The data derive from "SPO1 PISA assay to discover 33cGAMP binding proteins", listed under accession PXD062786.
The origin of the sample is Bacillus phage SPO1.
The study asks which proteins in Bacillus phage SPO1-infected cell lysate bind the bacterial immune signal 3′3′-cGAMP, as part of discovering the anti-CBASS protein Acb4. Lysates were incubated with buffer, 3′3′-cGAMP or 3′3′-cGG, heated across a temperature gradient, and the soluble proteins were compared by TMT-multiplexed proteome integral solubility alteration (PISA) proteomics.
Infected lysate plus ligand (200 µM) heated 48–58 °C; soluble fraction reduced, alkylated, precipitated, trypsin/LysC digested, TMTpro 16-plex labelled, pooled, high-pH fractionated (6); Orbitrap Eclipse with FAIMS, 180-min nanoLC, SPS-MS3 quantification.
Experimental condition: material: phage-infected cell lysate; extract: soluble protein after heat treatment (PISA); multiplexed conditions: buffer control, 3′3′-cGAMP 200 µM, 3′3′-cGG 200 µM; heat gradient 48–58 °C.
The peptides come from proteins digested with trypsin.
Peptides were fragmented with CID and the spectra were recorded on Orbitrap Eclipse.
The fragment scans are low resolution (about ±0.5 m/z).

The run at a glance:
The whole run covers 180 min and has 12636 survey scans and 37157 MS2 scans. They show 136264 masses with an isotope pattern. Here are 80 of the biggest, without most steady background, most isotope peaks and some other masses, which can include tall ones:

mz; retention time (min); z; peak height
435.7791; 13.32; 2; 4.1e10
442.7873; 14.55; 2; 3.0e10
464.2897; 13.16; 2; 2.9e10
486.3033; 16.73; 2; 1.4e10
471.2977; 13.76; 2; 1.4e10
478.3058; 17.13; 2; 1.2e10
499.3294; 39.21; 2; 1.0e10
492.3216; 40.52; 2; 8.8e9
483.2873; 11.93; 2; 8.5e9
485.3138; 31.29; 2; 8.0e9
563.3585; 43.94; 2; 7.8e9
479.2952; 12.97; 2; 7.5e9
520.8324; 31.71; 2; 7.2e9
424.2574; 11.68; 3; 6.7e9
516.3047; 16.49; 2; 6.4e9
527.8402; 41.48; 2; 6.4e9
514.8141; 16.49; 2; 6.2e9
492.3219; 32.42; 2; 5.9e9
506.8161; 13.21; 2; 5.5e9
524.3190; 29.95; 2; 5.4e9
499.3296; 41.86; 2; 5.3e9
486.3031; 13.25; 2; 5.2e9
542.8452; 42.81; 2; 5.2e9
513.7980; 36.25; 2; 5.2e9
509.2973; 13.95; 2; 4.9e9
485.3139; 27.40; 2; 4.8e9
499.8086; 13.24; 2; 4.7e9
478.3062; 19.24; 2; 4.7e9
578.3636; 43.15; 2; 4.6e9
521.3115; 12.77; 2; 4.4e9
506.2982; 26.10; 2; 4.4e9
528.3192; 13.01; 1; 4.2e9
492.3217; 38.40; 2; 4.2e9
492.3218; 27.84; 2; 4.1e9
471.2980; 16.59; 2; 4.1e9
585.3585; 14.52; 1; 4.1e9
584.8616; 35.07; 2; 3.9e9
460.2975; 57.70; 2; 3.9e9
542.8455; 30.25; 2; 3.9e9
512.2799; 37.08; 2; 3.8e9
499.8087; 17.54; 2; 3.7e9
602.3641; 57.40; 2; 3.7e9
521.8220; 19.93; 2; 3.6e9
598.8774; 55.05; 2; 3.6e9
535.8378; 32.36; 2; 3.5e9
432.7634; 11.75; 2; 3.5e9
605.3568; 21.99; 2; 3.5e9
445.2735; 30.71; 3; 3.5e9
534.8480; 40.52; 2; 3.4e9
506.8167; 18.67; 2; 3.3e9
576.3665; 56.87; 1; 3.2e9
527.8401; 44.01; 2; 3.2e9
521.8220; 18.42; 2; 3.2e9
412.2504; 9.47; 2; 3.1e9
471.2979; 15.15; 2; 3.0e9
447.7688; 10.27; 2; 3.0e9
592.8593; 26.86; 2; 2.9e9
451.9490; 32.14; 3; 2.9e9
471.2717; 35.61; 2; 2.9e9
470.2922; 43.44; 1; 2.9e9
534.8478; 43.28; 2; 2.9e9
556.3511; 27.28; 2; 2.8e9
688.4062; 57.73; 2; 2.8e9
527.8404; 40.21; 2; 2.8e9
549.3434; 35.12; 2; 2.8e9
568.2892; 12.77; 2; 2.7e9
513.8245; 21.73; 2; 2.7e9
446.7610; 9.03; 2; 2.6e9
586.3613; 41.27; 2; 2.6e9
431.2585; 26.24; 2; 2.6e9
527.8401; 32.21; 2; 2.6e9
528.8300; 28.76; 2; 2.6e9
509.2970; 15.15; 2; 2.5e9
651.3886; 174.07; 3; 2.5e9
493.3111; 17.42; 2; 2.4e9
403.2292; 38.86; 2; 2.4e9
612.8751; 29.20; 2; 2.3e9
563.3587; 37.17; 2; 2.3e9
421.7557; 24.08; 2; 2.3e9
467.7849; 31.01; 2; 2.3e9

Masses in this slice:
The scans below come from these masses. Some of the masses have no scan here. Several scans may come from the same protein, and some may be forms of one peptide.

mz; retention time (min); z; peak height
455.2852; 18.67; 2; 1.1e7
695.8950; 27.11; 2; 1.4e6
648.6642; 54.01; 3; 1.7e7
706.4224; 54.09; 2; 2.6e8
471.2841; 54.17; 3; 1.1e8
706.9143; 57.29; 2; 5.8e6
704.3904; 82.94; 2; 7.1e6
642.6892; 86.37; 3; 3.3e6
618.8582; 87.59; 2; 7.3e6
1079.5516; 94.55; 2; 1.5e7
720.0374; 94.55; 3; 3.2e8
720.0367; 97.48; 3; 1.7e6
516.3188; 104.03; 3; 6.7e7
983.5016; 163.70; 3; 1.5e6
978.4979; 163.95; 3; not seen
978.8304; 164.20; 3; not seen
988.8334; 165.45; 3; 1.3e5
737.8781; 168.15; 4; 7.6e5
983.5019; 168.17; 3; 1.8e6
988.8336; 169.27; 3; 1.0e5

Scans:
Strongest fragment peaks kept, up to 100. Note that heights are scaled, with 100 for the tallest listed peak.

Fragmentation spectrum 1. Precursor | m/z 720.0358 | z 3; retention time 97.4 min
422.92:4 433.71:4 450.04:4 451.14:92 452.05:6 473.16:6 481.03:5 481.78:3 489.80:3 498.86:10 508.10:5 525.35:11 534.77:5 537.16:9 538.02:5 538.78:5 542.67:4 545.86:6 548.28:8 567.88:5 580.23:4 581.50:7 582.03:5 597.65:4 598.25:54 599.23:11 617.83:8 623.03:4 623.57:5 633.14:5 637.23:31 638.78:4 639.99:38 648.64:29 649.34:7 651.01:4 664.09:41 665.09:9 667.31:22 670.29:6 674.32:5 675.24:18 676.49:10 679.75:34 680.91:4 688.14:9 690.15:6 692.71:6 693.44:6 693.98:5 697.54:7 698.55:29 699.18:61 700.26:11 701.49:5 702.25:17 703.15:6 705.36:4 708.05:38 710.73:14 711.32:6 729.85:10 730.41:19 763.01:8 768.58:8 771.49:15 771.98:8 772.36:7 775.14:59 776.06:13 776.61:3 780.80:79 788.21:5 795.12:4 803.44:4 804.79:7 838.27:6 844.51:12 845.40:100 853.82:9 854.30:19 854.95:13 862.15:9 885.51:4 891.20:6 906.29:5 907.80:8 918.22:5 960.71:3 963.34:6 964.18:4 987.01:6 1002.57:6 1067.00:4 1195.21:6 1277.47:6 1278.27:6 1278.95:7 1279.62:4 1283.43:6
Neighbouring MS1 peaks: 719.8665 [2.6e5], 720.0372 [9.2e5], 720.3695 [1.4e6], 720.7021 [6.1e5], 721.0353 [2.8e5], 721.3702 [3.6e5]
Sequence: [TMTpro]-VM[Oxidation]DENSAQTYTFK[TMTpro]
Estimated probability: 99%
Peak identities:
y1	451.14
y1+i	452.05
b6^2	498.86
b7-18^2	525.35
y6-18^2	537.16
y2	598.25
y2+i	599.23
b9-18^2	639.99
b9^2	648.64
y3	699.18
y3+i	700.26
b10^2	730.41
b11^2	780.80
b12-18^2 or y4-17	845.40
b12^2	854.30
y4	862.15
y5	963.34
y5+i	964.18

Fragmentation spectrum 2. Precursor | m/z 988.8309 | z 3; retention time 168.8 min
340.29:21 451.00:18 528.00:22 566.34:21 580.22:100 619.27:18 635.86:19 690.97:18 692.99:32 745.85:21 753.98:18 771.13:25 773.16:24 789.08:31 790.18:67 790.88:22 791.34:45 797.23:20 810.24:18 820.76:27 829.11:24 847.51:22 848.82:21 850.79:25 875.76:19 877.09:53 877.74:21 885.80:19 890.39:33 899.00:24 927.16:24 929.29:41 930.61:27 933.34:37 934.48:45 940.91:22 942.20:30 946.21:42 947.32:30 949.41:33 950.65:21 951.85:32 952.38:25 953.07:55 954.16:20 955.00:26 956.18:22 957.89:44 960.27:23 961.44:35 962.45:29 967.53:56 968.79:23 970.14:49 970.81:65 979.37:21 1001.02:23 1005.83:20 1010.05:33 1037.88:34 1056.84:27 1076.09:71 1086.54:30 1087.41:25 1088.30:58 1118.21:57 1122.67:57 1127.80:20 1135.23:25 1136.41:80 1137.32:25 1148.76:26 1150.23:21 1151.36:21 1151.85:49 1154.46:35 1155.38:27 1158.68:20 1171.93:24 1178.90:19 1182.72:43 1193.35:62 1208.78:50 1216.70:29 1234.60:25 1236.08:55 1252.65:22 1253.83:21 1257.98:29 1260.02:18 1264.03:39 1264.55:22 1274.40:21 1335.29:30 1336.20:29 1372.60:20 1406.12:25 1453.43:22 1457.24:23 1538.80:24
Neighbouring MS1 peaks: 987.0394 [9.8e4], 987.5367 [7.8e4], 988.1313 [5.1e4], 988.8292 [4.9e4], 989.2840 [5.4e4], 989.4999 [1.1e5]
Sequence: [TMTpro]-NEEIGVGFNAATGEW[Dioxidation]VNM[Oxidation]IEK[TMTpro]
Estimated probability: 85%
Competing matches: anything else 15%
Peak identities:
y1	451.00
y2	580.22
b4-17	773.16
b4	790.18
b14^2 or b5	847.51
y12^2	850.79
b6	946.21
b6+i	947.32
b16^2	1005.83
y15^2	1010.05
y17^2	1088.30
b18^2	1136.41
b8	1150.23
b19^2	1193.35
y19^2	1208.78
b9	1264.55

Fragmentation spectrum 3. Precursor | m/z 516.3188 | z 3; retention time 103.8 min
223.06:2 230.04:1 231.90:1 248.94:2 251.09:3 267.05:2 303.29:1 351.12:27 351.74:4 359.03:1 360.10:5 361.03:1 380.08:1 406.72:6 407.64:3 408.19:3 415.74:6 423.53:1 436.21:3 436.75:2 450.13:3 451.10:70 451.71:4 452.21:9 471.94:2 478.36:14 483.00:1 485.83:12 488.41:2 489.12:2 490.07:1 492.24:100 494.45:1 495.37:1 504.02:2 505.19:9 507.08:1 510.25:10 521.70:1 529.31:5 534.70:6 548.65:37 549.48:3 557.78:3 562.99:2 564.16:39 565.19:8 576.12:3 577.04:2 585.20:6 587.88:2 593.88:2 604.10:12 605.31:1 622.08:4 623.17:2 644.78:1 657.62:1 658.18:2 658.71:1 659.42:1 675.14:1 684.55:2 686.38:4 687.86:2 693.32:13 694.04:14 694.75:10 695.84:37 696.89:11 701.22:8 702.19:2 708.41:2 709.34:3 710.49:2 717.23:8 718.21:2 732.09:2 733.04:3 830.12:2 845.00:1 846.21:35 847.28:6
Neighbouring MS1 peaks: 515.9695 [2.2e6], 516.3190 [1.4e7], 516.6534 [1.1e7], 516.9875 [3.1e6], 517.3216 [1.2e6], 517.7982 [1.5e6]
Sequence: [TMTpro]-AEVLEHIK[TMTpro]
Estimated probability: 98%
Peak identities:
y3^2	351.12
y4^2	415.74
y1	451.10
b6^2	492.24
b2	505.19
precursor-18^3	510.25
b7^2	548.65
y2	564.16
y2+i	565.19
a3	576.12
b3	604.10
y3	701.22
y3+i	702.19
b4	717.23
b4+i	718.21
b5	846.21
b5+i	847.28

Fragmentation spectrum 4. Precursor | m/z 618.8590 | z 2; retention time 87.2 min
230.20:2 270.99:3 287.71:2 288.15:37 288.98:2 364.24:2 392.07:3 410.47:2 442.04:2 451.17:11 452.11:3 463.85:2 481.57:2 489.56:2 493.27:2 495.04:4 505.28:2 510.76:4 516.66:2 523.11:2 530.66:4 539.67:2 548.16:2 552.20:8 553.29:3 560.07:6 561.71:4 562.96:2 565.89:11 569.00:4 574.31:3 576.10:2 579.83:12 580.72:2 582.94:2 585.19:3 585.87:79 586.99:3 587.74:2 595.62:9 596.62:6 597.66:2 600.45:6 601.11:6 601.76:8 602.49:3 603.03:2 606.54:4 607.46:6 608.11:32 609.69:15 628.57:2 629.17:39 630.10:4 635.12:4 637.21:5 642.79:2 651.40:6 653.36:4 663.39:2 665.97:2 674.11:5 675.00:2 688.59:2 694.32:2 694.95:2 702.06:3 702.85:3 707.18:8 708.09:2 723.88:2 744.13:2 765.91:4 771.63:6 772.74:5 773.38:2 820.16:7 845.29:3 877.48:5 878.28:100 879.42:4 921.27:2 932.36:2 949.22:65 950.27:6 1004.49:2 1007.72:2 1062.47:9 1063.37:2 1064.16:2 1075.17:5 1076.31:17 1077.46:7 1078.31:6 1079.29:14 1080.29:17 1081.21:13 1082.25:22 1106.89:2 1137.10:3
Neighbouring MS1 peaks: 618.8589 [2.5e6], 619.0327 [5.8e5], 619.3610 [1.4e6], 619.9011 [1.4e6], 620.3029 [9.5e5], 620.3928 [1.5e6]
Sequence: [TMTpro]-STDVLEIR
Estimated probability: 99%
Peak identities:
y2-17	270.99
y2	288.15
b1	392.07
b3	608.11
precursor-18^2	609.69
y5	629.17
y5+i	630.10
b4	707.18
b4+i	708.09
b5	820.16
y7	845.29
b6	949.22
b6+i	950.27
b7	1062.47
b7+i	1063.37

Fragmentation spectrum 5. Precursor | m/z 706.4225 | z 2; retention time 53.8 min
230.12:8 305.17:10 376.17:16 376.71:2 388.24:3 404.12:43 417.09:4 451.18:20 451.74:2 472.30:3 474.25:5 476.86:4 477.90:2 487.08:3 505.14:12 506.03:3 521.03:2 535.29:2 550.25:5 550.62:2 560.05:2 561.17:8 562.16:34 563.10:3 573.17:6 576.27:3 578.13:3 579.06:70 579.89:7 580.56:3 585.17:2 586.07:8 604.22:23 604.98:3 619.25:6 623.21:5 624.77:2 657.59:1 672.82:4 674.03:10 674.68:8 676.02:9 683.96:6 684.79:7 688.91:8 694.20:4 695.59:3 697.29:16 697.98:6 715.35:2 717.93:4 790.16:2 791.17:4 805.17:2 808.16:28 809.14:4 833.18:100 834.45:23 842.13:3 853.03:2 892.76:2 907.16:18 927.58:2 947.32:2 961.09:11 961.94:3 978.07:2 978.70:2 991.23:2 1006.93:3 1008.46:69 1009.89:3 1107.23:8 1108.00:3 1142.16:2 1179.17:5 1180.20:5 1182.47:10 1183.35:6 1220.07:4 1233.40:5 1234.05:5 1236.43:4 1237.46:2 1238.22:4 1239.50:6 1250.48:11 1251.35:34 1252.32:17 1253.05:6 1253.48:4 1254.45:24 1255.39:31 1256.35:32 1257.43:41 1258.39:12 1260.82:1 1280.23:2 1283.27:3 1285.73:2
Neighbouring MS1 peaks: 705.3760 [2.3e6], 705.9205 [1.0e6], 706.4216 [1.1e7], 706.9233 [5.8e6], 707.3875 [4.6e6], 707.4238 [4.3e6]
Sequence: [TMTpro]-VTVNDQK[TMTpro]
Estimated probability: 99%
Peak identities:
a1	376.17
b1	404.12
y1	451.18
b2-18	487.08
b2	505.14
b2+i	506.03
y2-18	561.17
y2-17	562.16
y2-17+i	563.10
a3	576.27
y2	579.06
y2+i	579.89
b3-18	586.07
b3	604.22
y3	694.20
precursor-18^2	697.29
y4-18	790.16
y4-17	791.17
y4	808.16
y4+i	809.14
b5	833.18
y5	907.16
b6	961.09
b6+i	961.94
y6-17	991.23
y6	1008.46

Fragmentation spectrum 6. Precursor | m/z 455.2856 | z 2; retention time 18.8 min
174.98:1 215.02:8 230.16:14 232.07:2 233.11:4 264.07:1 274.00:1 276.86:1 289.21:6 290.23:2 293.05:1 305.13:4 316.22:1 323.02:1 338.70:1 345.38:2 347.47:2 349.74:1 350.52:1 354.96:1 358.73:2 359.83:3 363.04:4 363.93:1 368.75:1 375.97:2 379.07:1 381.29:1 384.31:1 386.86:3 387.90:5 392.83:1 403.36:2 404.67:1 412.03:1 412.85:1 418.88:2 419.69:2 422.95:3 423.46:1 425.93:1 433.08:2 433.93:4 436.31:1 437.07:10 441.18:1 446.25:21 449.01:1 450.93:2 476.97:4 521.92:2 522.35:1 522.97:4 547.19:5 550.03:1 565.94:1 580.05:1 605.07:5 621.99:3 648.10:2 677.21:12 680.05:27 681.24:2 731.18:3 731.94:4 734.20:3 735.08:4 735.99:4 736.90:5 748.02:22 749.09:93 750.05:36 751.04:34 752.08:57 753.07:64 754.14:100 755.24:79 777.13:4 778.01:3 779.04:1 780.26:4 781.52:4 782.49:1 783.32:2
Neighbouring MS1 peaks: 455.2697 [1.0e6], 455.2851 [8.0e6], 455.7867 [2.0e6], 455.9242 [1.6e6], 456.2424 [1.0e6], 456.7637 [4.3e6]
Sequence: unidentified

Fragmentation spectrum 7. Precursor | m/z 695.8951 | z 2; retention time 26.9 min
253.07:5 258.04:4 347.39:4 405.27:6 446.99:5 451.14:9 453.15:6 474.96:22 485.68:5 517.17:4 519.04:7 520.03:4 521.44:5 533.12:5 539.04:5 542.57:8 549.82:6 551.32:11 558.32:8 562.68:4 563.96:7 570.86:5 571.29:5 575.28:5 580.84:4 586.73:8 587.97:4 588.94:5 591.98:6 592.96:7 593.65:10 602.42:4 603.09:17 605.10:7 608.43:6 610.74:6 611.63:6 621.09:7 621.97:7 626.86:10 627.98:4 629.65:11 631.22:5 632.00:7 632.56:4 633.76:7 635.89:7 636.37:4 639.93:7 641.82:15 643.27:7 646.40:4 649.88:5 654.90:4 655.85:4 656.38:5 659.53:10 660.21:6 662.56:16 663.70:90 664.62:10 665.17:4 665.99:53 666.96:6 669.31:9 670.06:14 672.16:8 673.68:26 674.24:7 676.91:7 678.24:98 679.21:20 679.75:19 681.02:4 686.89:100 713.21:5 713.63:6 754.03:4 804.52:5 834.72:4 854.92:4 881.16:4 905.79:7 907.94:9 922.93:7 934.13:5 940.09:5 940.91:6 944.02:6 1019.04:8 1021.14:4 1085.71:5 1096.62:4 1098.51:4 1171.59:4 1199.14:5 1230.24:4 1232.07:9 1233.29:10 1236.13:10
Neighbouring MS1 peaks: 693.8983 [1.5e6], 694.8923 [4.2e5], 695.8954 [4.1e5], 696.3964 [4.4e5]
Sequence: not identified

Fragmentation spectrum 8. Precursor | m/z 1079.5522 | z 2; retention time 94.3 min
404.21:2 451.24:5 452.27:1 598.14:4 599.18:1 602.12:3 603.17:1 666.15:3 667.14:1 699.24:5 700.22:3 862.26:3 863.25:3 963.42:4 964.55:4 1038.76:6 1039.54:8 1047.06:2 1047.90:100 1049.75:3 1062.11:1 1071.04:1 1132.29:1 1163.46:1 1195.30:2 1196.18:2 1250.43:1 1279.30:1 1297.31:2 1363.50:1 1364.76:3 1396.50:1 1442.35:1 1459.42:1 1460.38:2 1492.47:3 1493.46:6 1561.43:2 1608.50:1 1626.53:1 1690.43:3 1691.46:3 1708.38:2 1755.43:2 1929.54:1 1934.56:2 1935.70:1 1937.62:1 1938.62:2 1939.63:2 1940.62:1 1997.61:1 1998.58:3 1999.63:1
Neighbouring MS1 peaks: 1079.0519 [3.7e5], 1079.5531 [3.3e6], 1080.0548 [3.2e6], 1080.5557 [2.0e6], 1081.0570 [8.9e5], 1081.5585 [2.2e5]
The same neutral mass as scan 1, at another charge, but 3 min earlier. Shared peaks include scan 1's y1, y2, y3, y4 and y5.
Sequence: [TMTpro]-VM[Oxidation]DENSAQTYTFK[TMTpro]
Estimated probability: 90%
Peak identities:
b1	404.21
y1	451.24
y1+i	452.27
y2	598.14
y2+i	599.18
b3	666.15
b3+i	667.14
y3	699.24
y4	862.26
y5	963.42
a7	1039.54
y10	1492.47
b12-17	1690.43
b12-17+i	1691.46

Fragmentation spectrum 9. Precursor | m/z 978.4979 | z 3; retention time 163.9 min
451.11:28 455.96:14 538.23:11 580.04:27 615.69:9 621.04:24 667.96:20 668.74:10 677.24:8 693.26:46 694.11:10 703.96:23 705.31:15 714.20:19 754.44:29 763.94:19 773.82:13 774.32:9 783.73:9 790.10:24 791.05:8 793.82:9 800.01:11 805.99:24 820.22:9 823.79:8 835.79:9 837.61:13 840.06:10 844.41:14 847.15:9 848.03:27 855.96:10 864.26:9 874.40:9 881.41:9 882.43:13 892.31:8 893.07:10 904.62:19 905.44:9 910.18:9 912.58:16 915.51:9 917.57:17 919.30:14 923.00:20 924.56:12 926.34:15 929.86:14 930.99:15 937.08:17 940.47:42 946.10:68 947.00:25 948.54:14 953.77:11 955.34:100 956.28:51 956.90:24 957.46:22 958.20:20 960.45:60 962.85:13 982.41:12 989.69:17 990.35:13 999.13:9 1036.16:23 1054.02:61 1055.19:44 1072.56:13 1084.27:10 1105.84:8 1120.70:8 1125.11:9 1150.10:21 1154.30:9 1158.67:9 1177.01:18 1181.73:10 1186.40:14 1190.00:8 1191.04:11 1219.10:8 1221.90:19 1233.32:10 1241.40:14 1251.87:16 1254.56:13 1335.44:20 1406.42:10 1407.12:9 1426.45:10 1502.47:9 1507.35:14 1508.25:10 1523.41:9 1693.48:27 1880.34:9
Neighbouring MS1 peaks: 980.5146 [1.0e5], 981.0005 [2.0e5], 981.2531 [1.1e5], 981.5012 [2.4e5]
Against scan 2, this peptide measures about 31.00 Da lighter. Shared peaks include scan 2's b4, b6, y1 and y2. Moved by the same mass, divided by the ion's charge: scan 2's y17^2 to 1072.56.
Sequence: [TMTpro]-NEEIGVGFNAATGEWVN[Deamidated]M[Oxidation]IEK[TMTpro]
Estimated probability: 85%
Competing matches: anything else 15%
Peak identities:
y1	451.11
y2	580.04
b3	677.24
y3	693.26
y3+i	694.11
b11^2	703.96
b12^2	754.44
b13-18^2	773.82
b4	790.10
b4+i	791.05
y11^2	800.01
y4	840.06
b5 or b14^2	847.15
y13^2	892.31
b15^2	940.47
b6	946.10
b6+i	947.00
y5	955.34
y5+i	956.28
b16^2	989.69
y17^2	1072.56
b10	1335.44
b11	1406.42
y9	1426.45
b14	1693.48

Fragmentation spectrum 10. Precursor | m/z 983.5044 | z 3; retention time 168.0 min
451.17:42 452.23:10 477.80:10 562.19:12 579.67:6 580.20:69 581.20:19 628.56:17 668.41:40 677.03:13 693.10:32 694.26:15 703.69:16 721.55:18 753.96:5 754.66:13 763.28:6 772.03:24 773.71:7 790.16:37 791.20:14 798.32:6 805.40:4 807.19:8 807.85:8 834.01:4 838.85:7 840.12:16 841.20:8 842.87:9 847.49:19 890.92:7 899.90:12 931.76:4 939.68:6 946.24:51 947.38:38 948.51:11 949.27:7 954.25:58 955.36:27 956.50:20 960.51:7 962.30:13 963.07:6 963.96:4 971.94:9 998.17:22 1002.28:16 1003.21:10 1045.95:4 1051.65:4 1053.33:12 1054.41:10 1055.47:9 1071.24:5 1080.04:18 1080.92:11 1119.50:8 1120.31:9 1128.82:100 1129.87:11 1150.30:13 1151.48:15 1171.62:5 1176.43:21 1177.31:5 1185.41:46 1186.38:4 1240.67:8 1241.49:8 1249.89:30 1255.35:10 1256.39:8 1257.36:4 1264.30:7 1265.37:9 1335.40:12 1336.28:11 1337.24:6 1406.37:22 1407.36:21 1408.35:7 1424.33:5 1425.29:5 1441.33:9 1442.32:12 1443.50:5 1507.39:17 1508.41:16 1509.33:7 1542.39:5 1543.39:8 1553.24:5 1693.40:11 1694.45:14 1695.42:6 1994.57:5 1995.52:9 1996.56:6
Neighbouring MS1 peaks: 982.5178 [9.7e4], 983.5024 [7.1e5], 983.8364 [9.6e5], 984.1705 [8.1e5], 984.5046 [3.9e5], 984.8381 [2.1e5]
Relative to scan 9, this peptide measures about 15.02 Da heavier. Recurring here: that scan's b11, b11^2, b12^2, b14, y1, y2, y3 and y4. Shifted by that mass, divided by the ion's charge: that scan's y9 to 1441.33, y11^2 to 807.19, y13^2 to 899.90, y17^2 to 1080.04.
Sequence: [TMTpro]-NEEIGVGFNAATGEW[Oxidation]VNM[Oxidation]IEK[TMTpro]
Estimated probability: 90%
Peak identities:
y1	451.17
y1+i	452.23
y5^2	477.80
y2-18	562.19
y2	580.20
y2+i	581.20
b10^2	668.41
b3	677.03
y3	693.10
y3+i	694.26
b11^2	703.69
b12^2	754.66
y10^2 or b4-18	772.03
b13-18^2	773.71
b4	790.16
b4+i	791.20
y11-18^2	798.32
y11^2	807.19
y4	840.12
y4+i	841.20
y12^2	842.87
b14^2	847.49
y13-18^2	890.92
y13^2	899.90
b6	946.24
b6+i	947.38
y5	954.25
y5+i	955.36
b16^2	998.17
y15^2	1002.28
b17-18^2	1045.95
y16^2	1051.65
y6	1053.33
y6+i	1054.41
y17^2	1080.04
b18-18^2	1119.50
b18^2	1128.82
b8	1150.30
b19^2	1185.41
b20^2	1249.89
y7	1255.35
y7+i	1256.39
b9	1264.30
y20^2	1265.37
b10	1335.40
b10+i	1336.28
b11	1406.37
b11+i	1407.36
y9	1441.33
b12	1507.39
b12+i	1508.41
y10	1542.39
b14	1693.40
b16	1994.57

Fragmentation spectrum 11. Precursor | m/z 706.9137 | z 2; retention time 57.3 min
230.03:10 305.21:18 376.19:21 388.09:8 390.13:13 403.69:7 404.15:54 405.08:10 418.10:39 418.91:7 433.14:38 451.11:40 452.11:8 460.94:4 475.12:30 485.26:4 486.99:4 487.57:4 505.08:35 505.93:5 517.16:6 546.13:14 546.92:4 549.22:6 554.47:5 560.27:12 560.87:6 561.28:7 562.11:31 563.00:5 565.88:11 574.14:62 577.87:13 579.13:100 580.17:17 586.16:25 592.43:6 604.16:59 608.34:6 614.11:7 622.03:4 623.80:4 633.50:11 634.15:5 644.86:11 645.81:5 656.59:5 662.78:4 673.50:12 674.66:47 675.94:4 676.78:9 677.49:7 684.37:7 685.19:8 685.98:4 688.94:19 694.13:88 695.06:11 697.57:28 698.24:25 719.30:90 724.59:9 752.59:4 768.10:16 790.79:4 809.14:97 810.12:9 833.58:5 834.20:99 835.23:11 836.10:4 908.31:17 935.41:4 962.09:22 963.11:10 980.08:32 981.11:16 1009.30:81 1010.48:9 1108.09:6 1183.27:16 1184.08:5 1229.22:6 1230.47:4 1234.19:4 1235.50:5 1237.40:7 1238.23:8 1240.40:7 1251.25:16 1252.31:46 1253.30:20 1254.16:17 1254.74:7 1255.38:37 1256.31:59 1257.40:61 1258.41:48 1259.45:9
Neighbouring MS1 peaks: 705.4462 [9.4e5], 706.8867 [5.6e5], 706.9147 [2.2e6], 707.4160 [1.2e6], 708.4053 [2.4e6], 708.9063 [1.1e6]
Against scan 5, this peptide measures about 0.98 Da heavier. Recurring here: scan 5's b1, b2, b3, y1, y2 and y3.
Sequence: [TMTpro]-VTVN[Deamidated]DQK[TMTpro]
Estimated probability: 99%
Peak identities:
a1	376.19
b1	404.15
b1+i	405.08
y1-18	433.14
y1	451.11
y1+i	452.11
b2	505.08
b2+i	505.93
y2-17	562.11
y2-17+i	563.00
y2	579.13
y2+i	580.17
b3-18	586.16
b3	604.16
y3	694.13
y3+i	695.06
precursor-18^2	697.57
b4	719.30
y4	809.14
y4+i	810.12
b5	834.20
b5+i	835.23
y5	908.31
y6	1009.30
y6+i	1010.48

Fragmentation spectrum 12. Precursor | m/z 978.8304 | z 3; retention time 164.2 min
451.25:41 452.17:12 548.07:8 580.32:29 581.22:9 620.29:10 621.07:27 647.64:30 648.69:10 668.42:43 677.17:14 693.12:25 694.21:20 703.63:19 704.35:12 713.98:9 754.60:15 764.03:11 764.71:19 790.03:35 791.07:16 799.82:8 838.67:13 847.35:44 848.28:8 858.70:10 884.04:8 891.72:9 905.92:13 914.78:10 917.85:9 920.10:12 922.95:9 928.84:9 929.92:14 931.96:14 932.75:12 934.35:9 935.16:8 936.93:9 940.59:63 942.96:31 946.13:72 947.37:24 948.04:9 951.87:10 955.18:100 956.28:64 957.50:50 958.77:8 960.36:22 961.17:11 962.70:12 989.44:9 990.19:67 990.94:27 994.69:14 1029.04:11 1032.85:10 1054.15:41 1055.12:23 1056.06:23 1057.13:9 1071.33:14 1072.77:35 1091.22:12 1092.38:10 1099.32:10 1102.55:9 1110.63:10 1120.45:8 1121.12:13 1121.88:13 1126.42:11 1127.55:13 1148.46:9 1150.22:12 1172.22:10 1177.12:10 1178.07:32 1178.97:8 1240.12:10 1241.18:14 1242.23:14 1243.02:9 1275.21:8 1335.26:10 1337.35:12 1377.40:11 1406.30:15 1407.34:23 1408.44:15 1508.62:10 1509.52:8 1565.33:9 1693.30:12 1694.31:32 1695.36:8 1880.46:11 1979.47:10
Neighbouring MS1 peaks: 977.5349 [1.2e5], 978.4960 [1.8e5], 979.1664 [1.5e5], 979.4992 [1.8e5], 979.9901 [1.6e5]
Sequence: [TMTpro]-NEEIGVGFNAATGEWVN[Deamidated]M[Oxidation]IEK[TMTpro] picked at isotope +1
Estimated probability: 90%
Peak identities:
y1	451.25
y1+i	452.17
b2	548.07
b10^2	668.42
b3	677.17
y3	693.12
b11^2	703.63
y10^2	764.03
b4	790.03
b4+i	791.07
y11^2	799.82
b14^2 or b5	847.35
b15^2	940.59
b6	946.13
y5	955.18
y5+i	956.28
b16^2	990.19
y15^2	994.69
y6	1054.15
y6+i	1055.12
y17^2	1072.77
b18^2	1121.12
b8	1150.22
b10	1335.26
b11	1406.30

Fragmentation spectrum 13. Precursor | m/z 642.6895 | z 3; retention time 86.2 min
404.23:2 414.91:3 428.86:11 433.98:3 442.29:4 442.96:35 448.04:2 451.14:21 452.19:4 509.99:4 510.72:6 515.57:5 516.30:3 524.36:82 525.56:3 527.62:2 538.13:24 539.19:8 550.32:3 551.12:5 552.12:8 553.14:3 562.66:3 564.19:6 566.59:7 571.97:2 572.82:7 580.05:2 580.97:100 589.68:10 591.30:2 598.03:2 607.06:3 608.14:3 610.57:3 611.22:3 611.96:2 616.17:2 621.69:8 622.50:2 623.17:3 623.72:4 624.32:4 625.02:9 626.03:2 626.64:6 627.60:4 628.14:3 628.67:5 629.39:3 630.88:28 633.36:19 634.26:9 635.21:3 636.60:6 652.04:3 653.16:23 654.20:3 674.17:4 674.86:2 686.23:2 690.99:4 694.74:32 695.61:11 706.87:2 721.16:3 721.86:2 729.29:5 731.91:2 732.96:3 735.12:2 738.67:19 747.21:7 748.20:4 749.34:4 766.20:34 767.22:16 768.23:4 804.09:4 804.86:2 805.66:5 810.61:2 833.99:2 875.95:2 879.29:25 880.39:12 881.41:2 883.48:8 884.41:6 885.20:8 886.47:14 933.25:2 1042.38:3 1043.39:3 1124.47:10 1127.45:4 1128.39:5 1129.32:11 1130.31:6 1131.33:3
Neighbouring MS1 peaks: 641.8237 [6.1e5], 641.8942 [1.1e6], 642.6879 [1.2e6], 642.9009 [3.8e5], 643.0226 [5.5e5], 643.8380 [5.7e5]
Sequence: [TMTpro]-VNDNHYILDSK[TMTpro]
Estimated probability: 98%
Peak identities:
b1	404.23
b5^2	442.96
y1	451.14
y1+i	452.19
b6^2	524.36
y2	538.13
y2+i	539.19
b7^2	580.97
b3	633.36
b3+i	634.26
y3	653.16
y3+i	654.20
b9^2	694.74
b10^2	738.67
b4	747.21
y4	766.20
y4+i	767.22
y5	879.29
y5+i	880.39
y6	1042.38

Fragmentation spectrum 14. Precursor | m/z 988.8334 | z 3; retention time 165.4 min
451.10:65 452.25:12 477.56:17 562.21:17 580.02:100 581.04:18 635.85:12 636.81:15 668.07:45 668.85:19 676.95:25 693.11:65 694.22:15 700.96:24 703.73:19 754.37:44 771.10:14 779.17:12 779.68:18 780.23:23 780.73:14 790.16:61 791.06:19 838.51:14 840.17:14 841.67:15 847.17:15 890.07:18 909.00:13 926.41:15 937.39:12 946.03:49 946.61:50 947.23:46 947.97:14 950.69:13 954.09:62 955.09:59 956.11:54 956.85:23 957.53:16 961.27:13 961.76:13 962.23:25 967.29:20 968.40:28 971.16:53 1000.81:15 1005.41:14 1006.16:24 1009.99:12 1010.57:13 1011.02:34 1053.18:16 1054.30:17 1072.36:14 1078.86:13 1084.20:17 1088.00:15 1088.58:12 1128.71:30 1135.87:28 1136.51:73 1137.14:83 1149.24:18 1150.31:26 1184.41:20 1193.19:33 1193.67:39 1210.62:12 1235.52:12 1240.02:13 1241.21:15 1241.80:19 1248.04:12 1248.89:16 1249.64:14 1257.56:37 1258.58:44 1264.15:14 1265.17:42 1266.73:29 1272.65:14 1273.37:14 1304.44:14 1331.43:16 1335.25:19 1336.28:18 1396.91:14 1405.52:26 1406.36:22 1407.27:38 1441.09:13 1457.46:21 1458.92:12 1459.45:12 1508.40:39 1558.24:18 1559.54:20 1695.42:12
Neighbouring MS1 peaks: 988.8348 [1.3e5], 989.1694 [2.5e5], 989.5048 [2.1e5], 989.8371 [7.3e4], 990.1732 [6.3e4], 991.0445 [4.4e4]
The same precursor as scan 2, but 3 min earlier. The peaks in common include scan 2's b6, b8, b18^2, b19^2, y1, y2, y15^2 and y17^2.
Sequence: [TMTpro]-NEEIGVGFNAATGEW[Dioxidation]VNM[Oxidation]IEK[TMTpro]
Estimated probability: 85%
Competing matches: anything else 15%
Peak identities:
y1	451.10
y1+i	452.25
y5^2	477.56
y2	580.02
y2+i	581.04
b10^2	668.07
b3	676.95
y3	693.11
y3+i	694.22
b11^2	703.73
b12^2	754.37
y10^2	779.68
b4	790.16
b4+i	791.06
y4	840.17
b5 or b14^2	847.17
b6	946.03
y5	954.09
y15^2	1009.99
y6	1053.18
y17^2	1088.00
b18^2	1136.51
b8	1150.31
b19^2	1193.19
b20^2	1257.56
y20^2	1273.37
b10	1335.25
b10+i	1336.28
y9	1457.46

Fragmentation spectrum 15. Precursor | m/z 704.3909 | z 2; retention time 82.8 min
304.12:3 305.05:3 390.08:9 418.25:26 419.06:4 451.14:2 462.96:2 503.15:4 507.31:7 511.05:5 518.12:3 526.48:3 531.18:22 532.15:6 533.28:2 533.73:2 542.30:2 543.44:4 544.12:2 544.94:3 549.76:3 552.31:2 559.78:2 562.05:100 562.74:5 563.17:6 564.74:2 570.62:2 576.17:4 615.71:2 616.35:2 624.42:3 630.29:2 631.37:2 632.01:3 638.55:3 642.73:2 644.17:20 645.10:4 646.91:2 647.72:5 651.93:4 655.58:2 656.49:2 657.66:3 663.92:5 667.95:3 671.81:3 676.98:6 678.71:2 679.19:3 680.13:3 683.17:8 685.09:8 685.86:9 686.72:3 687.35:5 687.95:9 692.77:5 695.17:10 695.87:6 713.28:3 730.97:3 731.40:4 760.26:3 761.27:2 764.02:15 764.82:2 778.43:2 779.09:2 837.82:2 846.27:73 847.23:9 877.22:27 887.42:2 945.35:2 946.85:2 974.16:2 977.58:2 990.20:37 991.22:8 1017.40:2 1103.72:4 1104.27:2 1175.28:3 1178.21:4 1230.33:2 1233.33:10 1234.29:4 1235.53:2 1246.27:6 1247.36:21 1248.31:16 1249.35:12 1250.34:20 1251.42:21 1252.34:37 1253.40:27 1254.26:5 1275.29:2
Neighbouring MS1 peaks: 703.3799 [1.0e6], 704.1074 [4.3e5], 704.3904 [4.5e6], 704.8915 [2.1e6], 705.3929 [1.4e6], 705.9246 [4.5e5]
Sequence: [TMTpro]-LILSDGNSER
Estimated probability: 99%
Peak identities:
y2	304.12
a1	390.08
b1	418.25
b1+i	419.06
a2	503.15
b2	531.18
b2+i	532.15
y5	562.05
b3	644.17
b3+i	645.10
y6	676.98
precursor-18^2	695.17
b4-18	713.28
b4	731.40
y7	764.02
y7+i	764.82
b5	846.27
b5+i	847.23
y8	877.22
y9	990.20
y9+i	991.22
b7	1017.40
b8	1104.27
b9	1233.33
b9+i	1234.29

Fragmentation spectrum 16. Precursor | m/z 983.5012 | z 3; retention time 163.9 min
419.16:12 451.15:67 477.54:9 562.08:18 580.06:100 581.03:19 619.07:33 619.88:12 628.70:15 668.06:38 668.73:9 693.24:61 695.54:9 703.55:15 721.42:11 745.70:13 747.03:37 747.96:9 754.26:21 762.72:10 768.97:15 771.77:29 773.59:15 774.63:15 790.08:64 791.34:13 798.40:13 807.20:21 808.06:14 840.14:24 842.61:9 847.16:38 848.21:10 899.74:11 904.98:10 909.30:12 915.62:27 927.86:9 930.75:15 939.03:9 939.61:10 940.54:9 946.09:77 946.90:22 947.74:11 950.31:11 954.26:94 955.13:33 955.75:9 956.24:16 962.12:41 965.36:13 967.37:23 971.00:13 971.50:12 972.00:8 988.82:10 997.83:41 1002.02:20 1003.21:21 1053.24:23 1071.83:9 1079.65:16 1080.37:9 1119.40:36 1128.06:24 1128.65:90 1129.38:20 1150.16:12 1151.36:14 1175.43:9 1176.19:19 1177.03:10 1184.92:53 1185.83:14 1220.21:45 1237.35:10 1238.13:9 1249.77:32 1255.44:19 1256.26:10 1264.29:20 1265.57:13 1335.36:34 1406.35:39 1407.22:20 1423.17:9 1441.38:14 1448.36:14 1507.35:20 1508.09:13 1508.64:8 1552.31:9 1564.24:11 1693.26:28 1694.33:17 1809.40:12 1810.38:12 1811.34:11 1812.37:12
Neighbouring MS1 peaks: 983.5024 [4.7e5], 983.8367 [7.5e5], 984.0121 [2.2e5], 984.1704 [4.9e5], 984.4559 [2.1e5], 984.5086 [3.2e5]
The same precursor as scan 10, but 4 min earlier. The peaks in common include scan 10's y7, y9, y11^2, y12^2, y13^2, y15^2, y17^2 and y20^2.
Sequence: [TMTpro]-NEEIGVGFNAATGEW[Oxidation]VNM[Oxidation]IEK[TMTpro]
Estimated probability: 85%
Competing matches: anything else 15%
Peak identities:
b1	419.16
y1	451.15
y5^2	477.54
y2-18	562.08
y2	580.06
y2+i	581.03
b10^2	668.06
y3	693.24
b11^2	703.55
b12^2	754.26
y10^2	771.77
b4	790.08
y11^2	807.20
y4	840.14
y12^2	842.61
b5 or b14^2	847.16
y13^2	899.74
b6	946.09
b6+i	946.90
y5	954.26
y5+i	955.13
b16-18^2	988.82
b16^2	997.83
y15^2	1002.02
b7	1003.21
y6	1053.24
y17^2	1079.65
b18-18^2	1119.40
b18^2	1128.65
b8	1150.16
b19^2	1184.92
y7-18	1237.35
b20^2	1249.77
y7	1255.44
y7+i	1256.26
b9	1264.29
y20^2	1265.57
b10	1335.36
b11	1406.35
b11+i	1407.22
y9	1441.38
b12	1507.35

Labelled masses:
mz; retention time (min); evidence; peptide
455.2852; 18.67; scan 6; no label
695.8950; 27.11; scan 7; no label
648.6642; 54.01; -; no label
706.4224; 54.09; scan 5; [TMTpro]-VTVNDQK[TMTpro]
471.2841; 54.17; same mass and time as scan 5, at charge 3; [TMTpro]-VTVNDQK[TMTpro]
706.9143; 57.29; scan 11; [TMTpro]-VTVN[Deamidated]DQK[TMTpro]
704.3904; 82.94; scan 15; [TMTpro]-LILSDGNSER
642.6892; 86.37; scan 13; [TMTpro]-VNDNHYILDSK[TMTpro]
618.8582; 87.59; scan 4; [TMTpro]-STDVLEIR
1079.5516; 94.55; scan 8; [TMTpro]-VM[Oxidation]DENSAQTYTFK[TMTpro]
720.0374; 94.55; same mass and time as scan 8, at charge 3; [TMTpro]-VM[Oxidation]DENSAQTYTFK[TMTpro]
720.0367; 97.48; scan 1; [TMTpro]-VM[Oxidation]DENSAQTYTFK[TMTpro]
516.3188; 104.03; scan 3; [TMTpro]-AEVLEHIK[TMTpro]
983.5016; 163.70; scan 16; [TMTpro]-NEEIGVGFNAATGEW[Oxidation]VNM[Oxidation]IEK[TMTpro]
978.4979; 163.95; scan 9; [TMTpro]-NEEIGVGFNAATGEWVN[Deamidated]M[Oxidation]IEK[TMTpro]
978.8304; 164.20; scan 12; [TMTpro]-NEEIGVGFNAATGEWVN[Deamidated]M[Oxidation]IEK[TMTpro] picked at isotope +1
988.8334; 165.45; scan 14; [TMTpro]-NEEIGVGFNAATGEW[Dioxidation]VNM[Oxidation]IEK[TMTpro]
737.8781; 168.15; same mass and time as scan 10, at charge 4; [TMTpro]-NEEIGVGFNAATGEW[Oxidation]VNM[Oxidation]IEK[TMTpro]
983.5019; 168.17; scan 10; [TMTpro]-NEEIGVGFNAATGEW[Oxidation]VNM[Oxidation]IEK[TMTpro]
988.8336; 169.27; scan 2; [TMTpro]-NEEIGVGFNAATGEW[Dioxidation]VNM[Oxidation]IEK[TMTpro]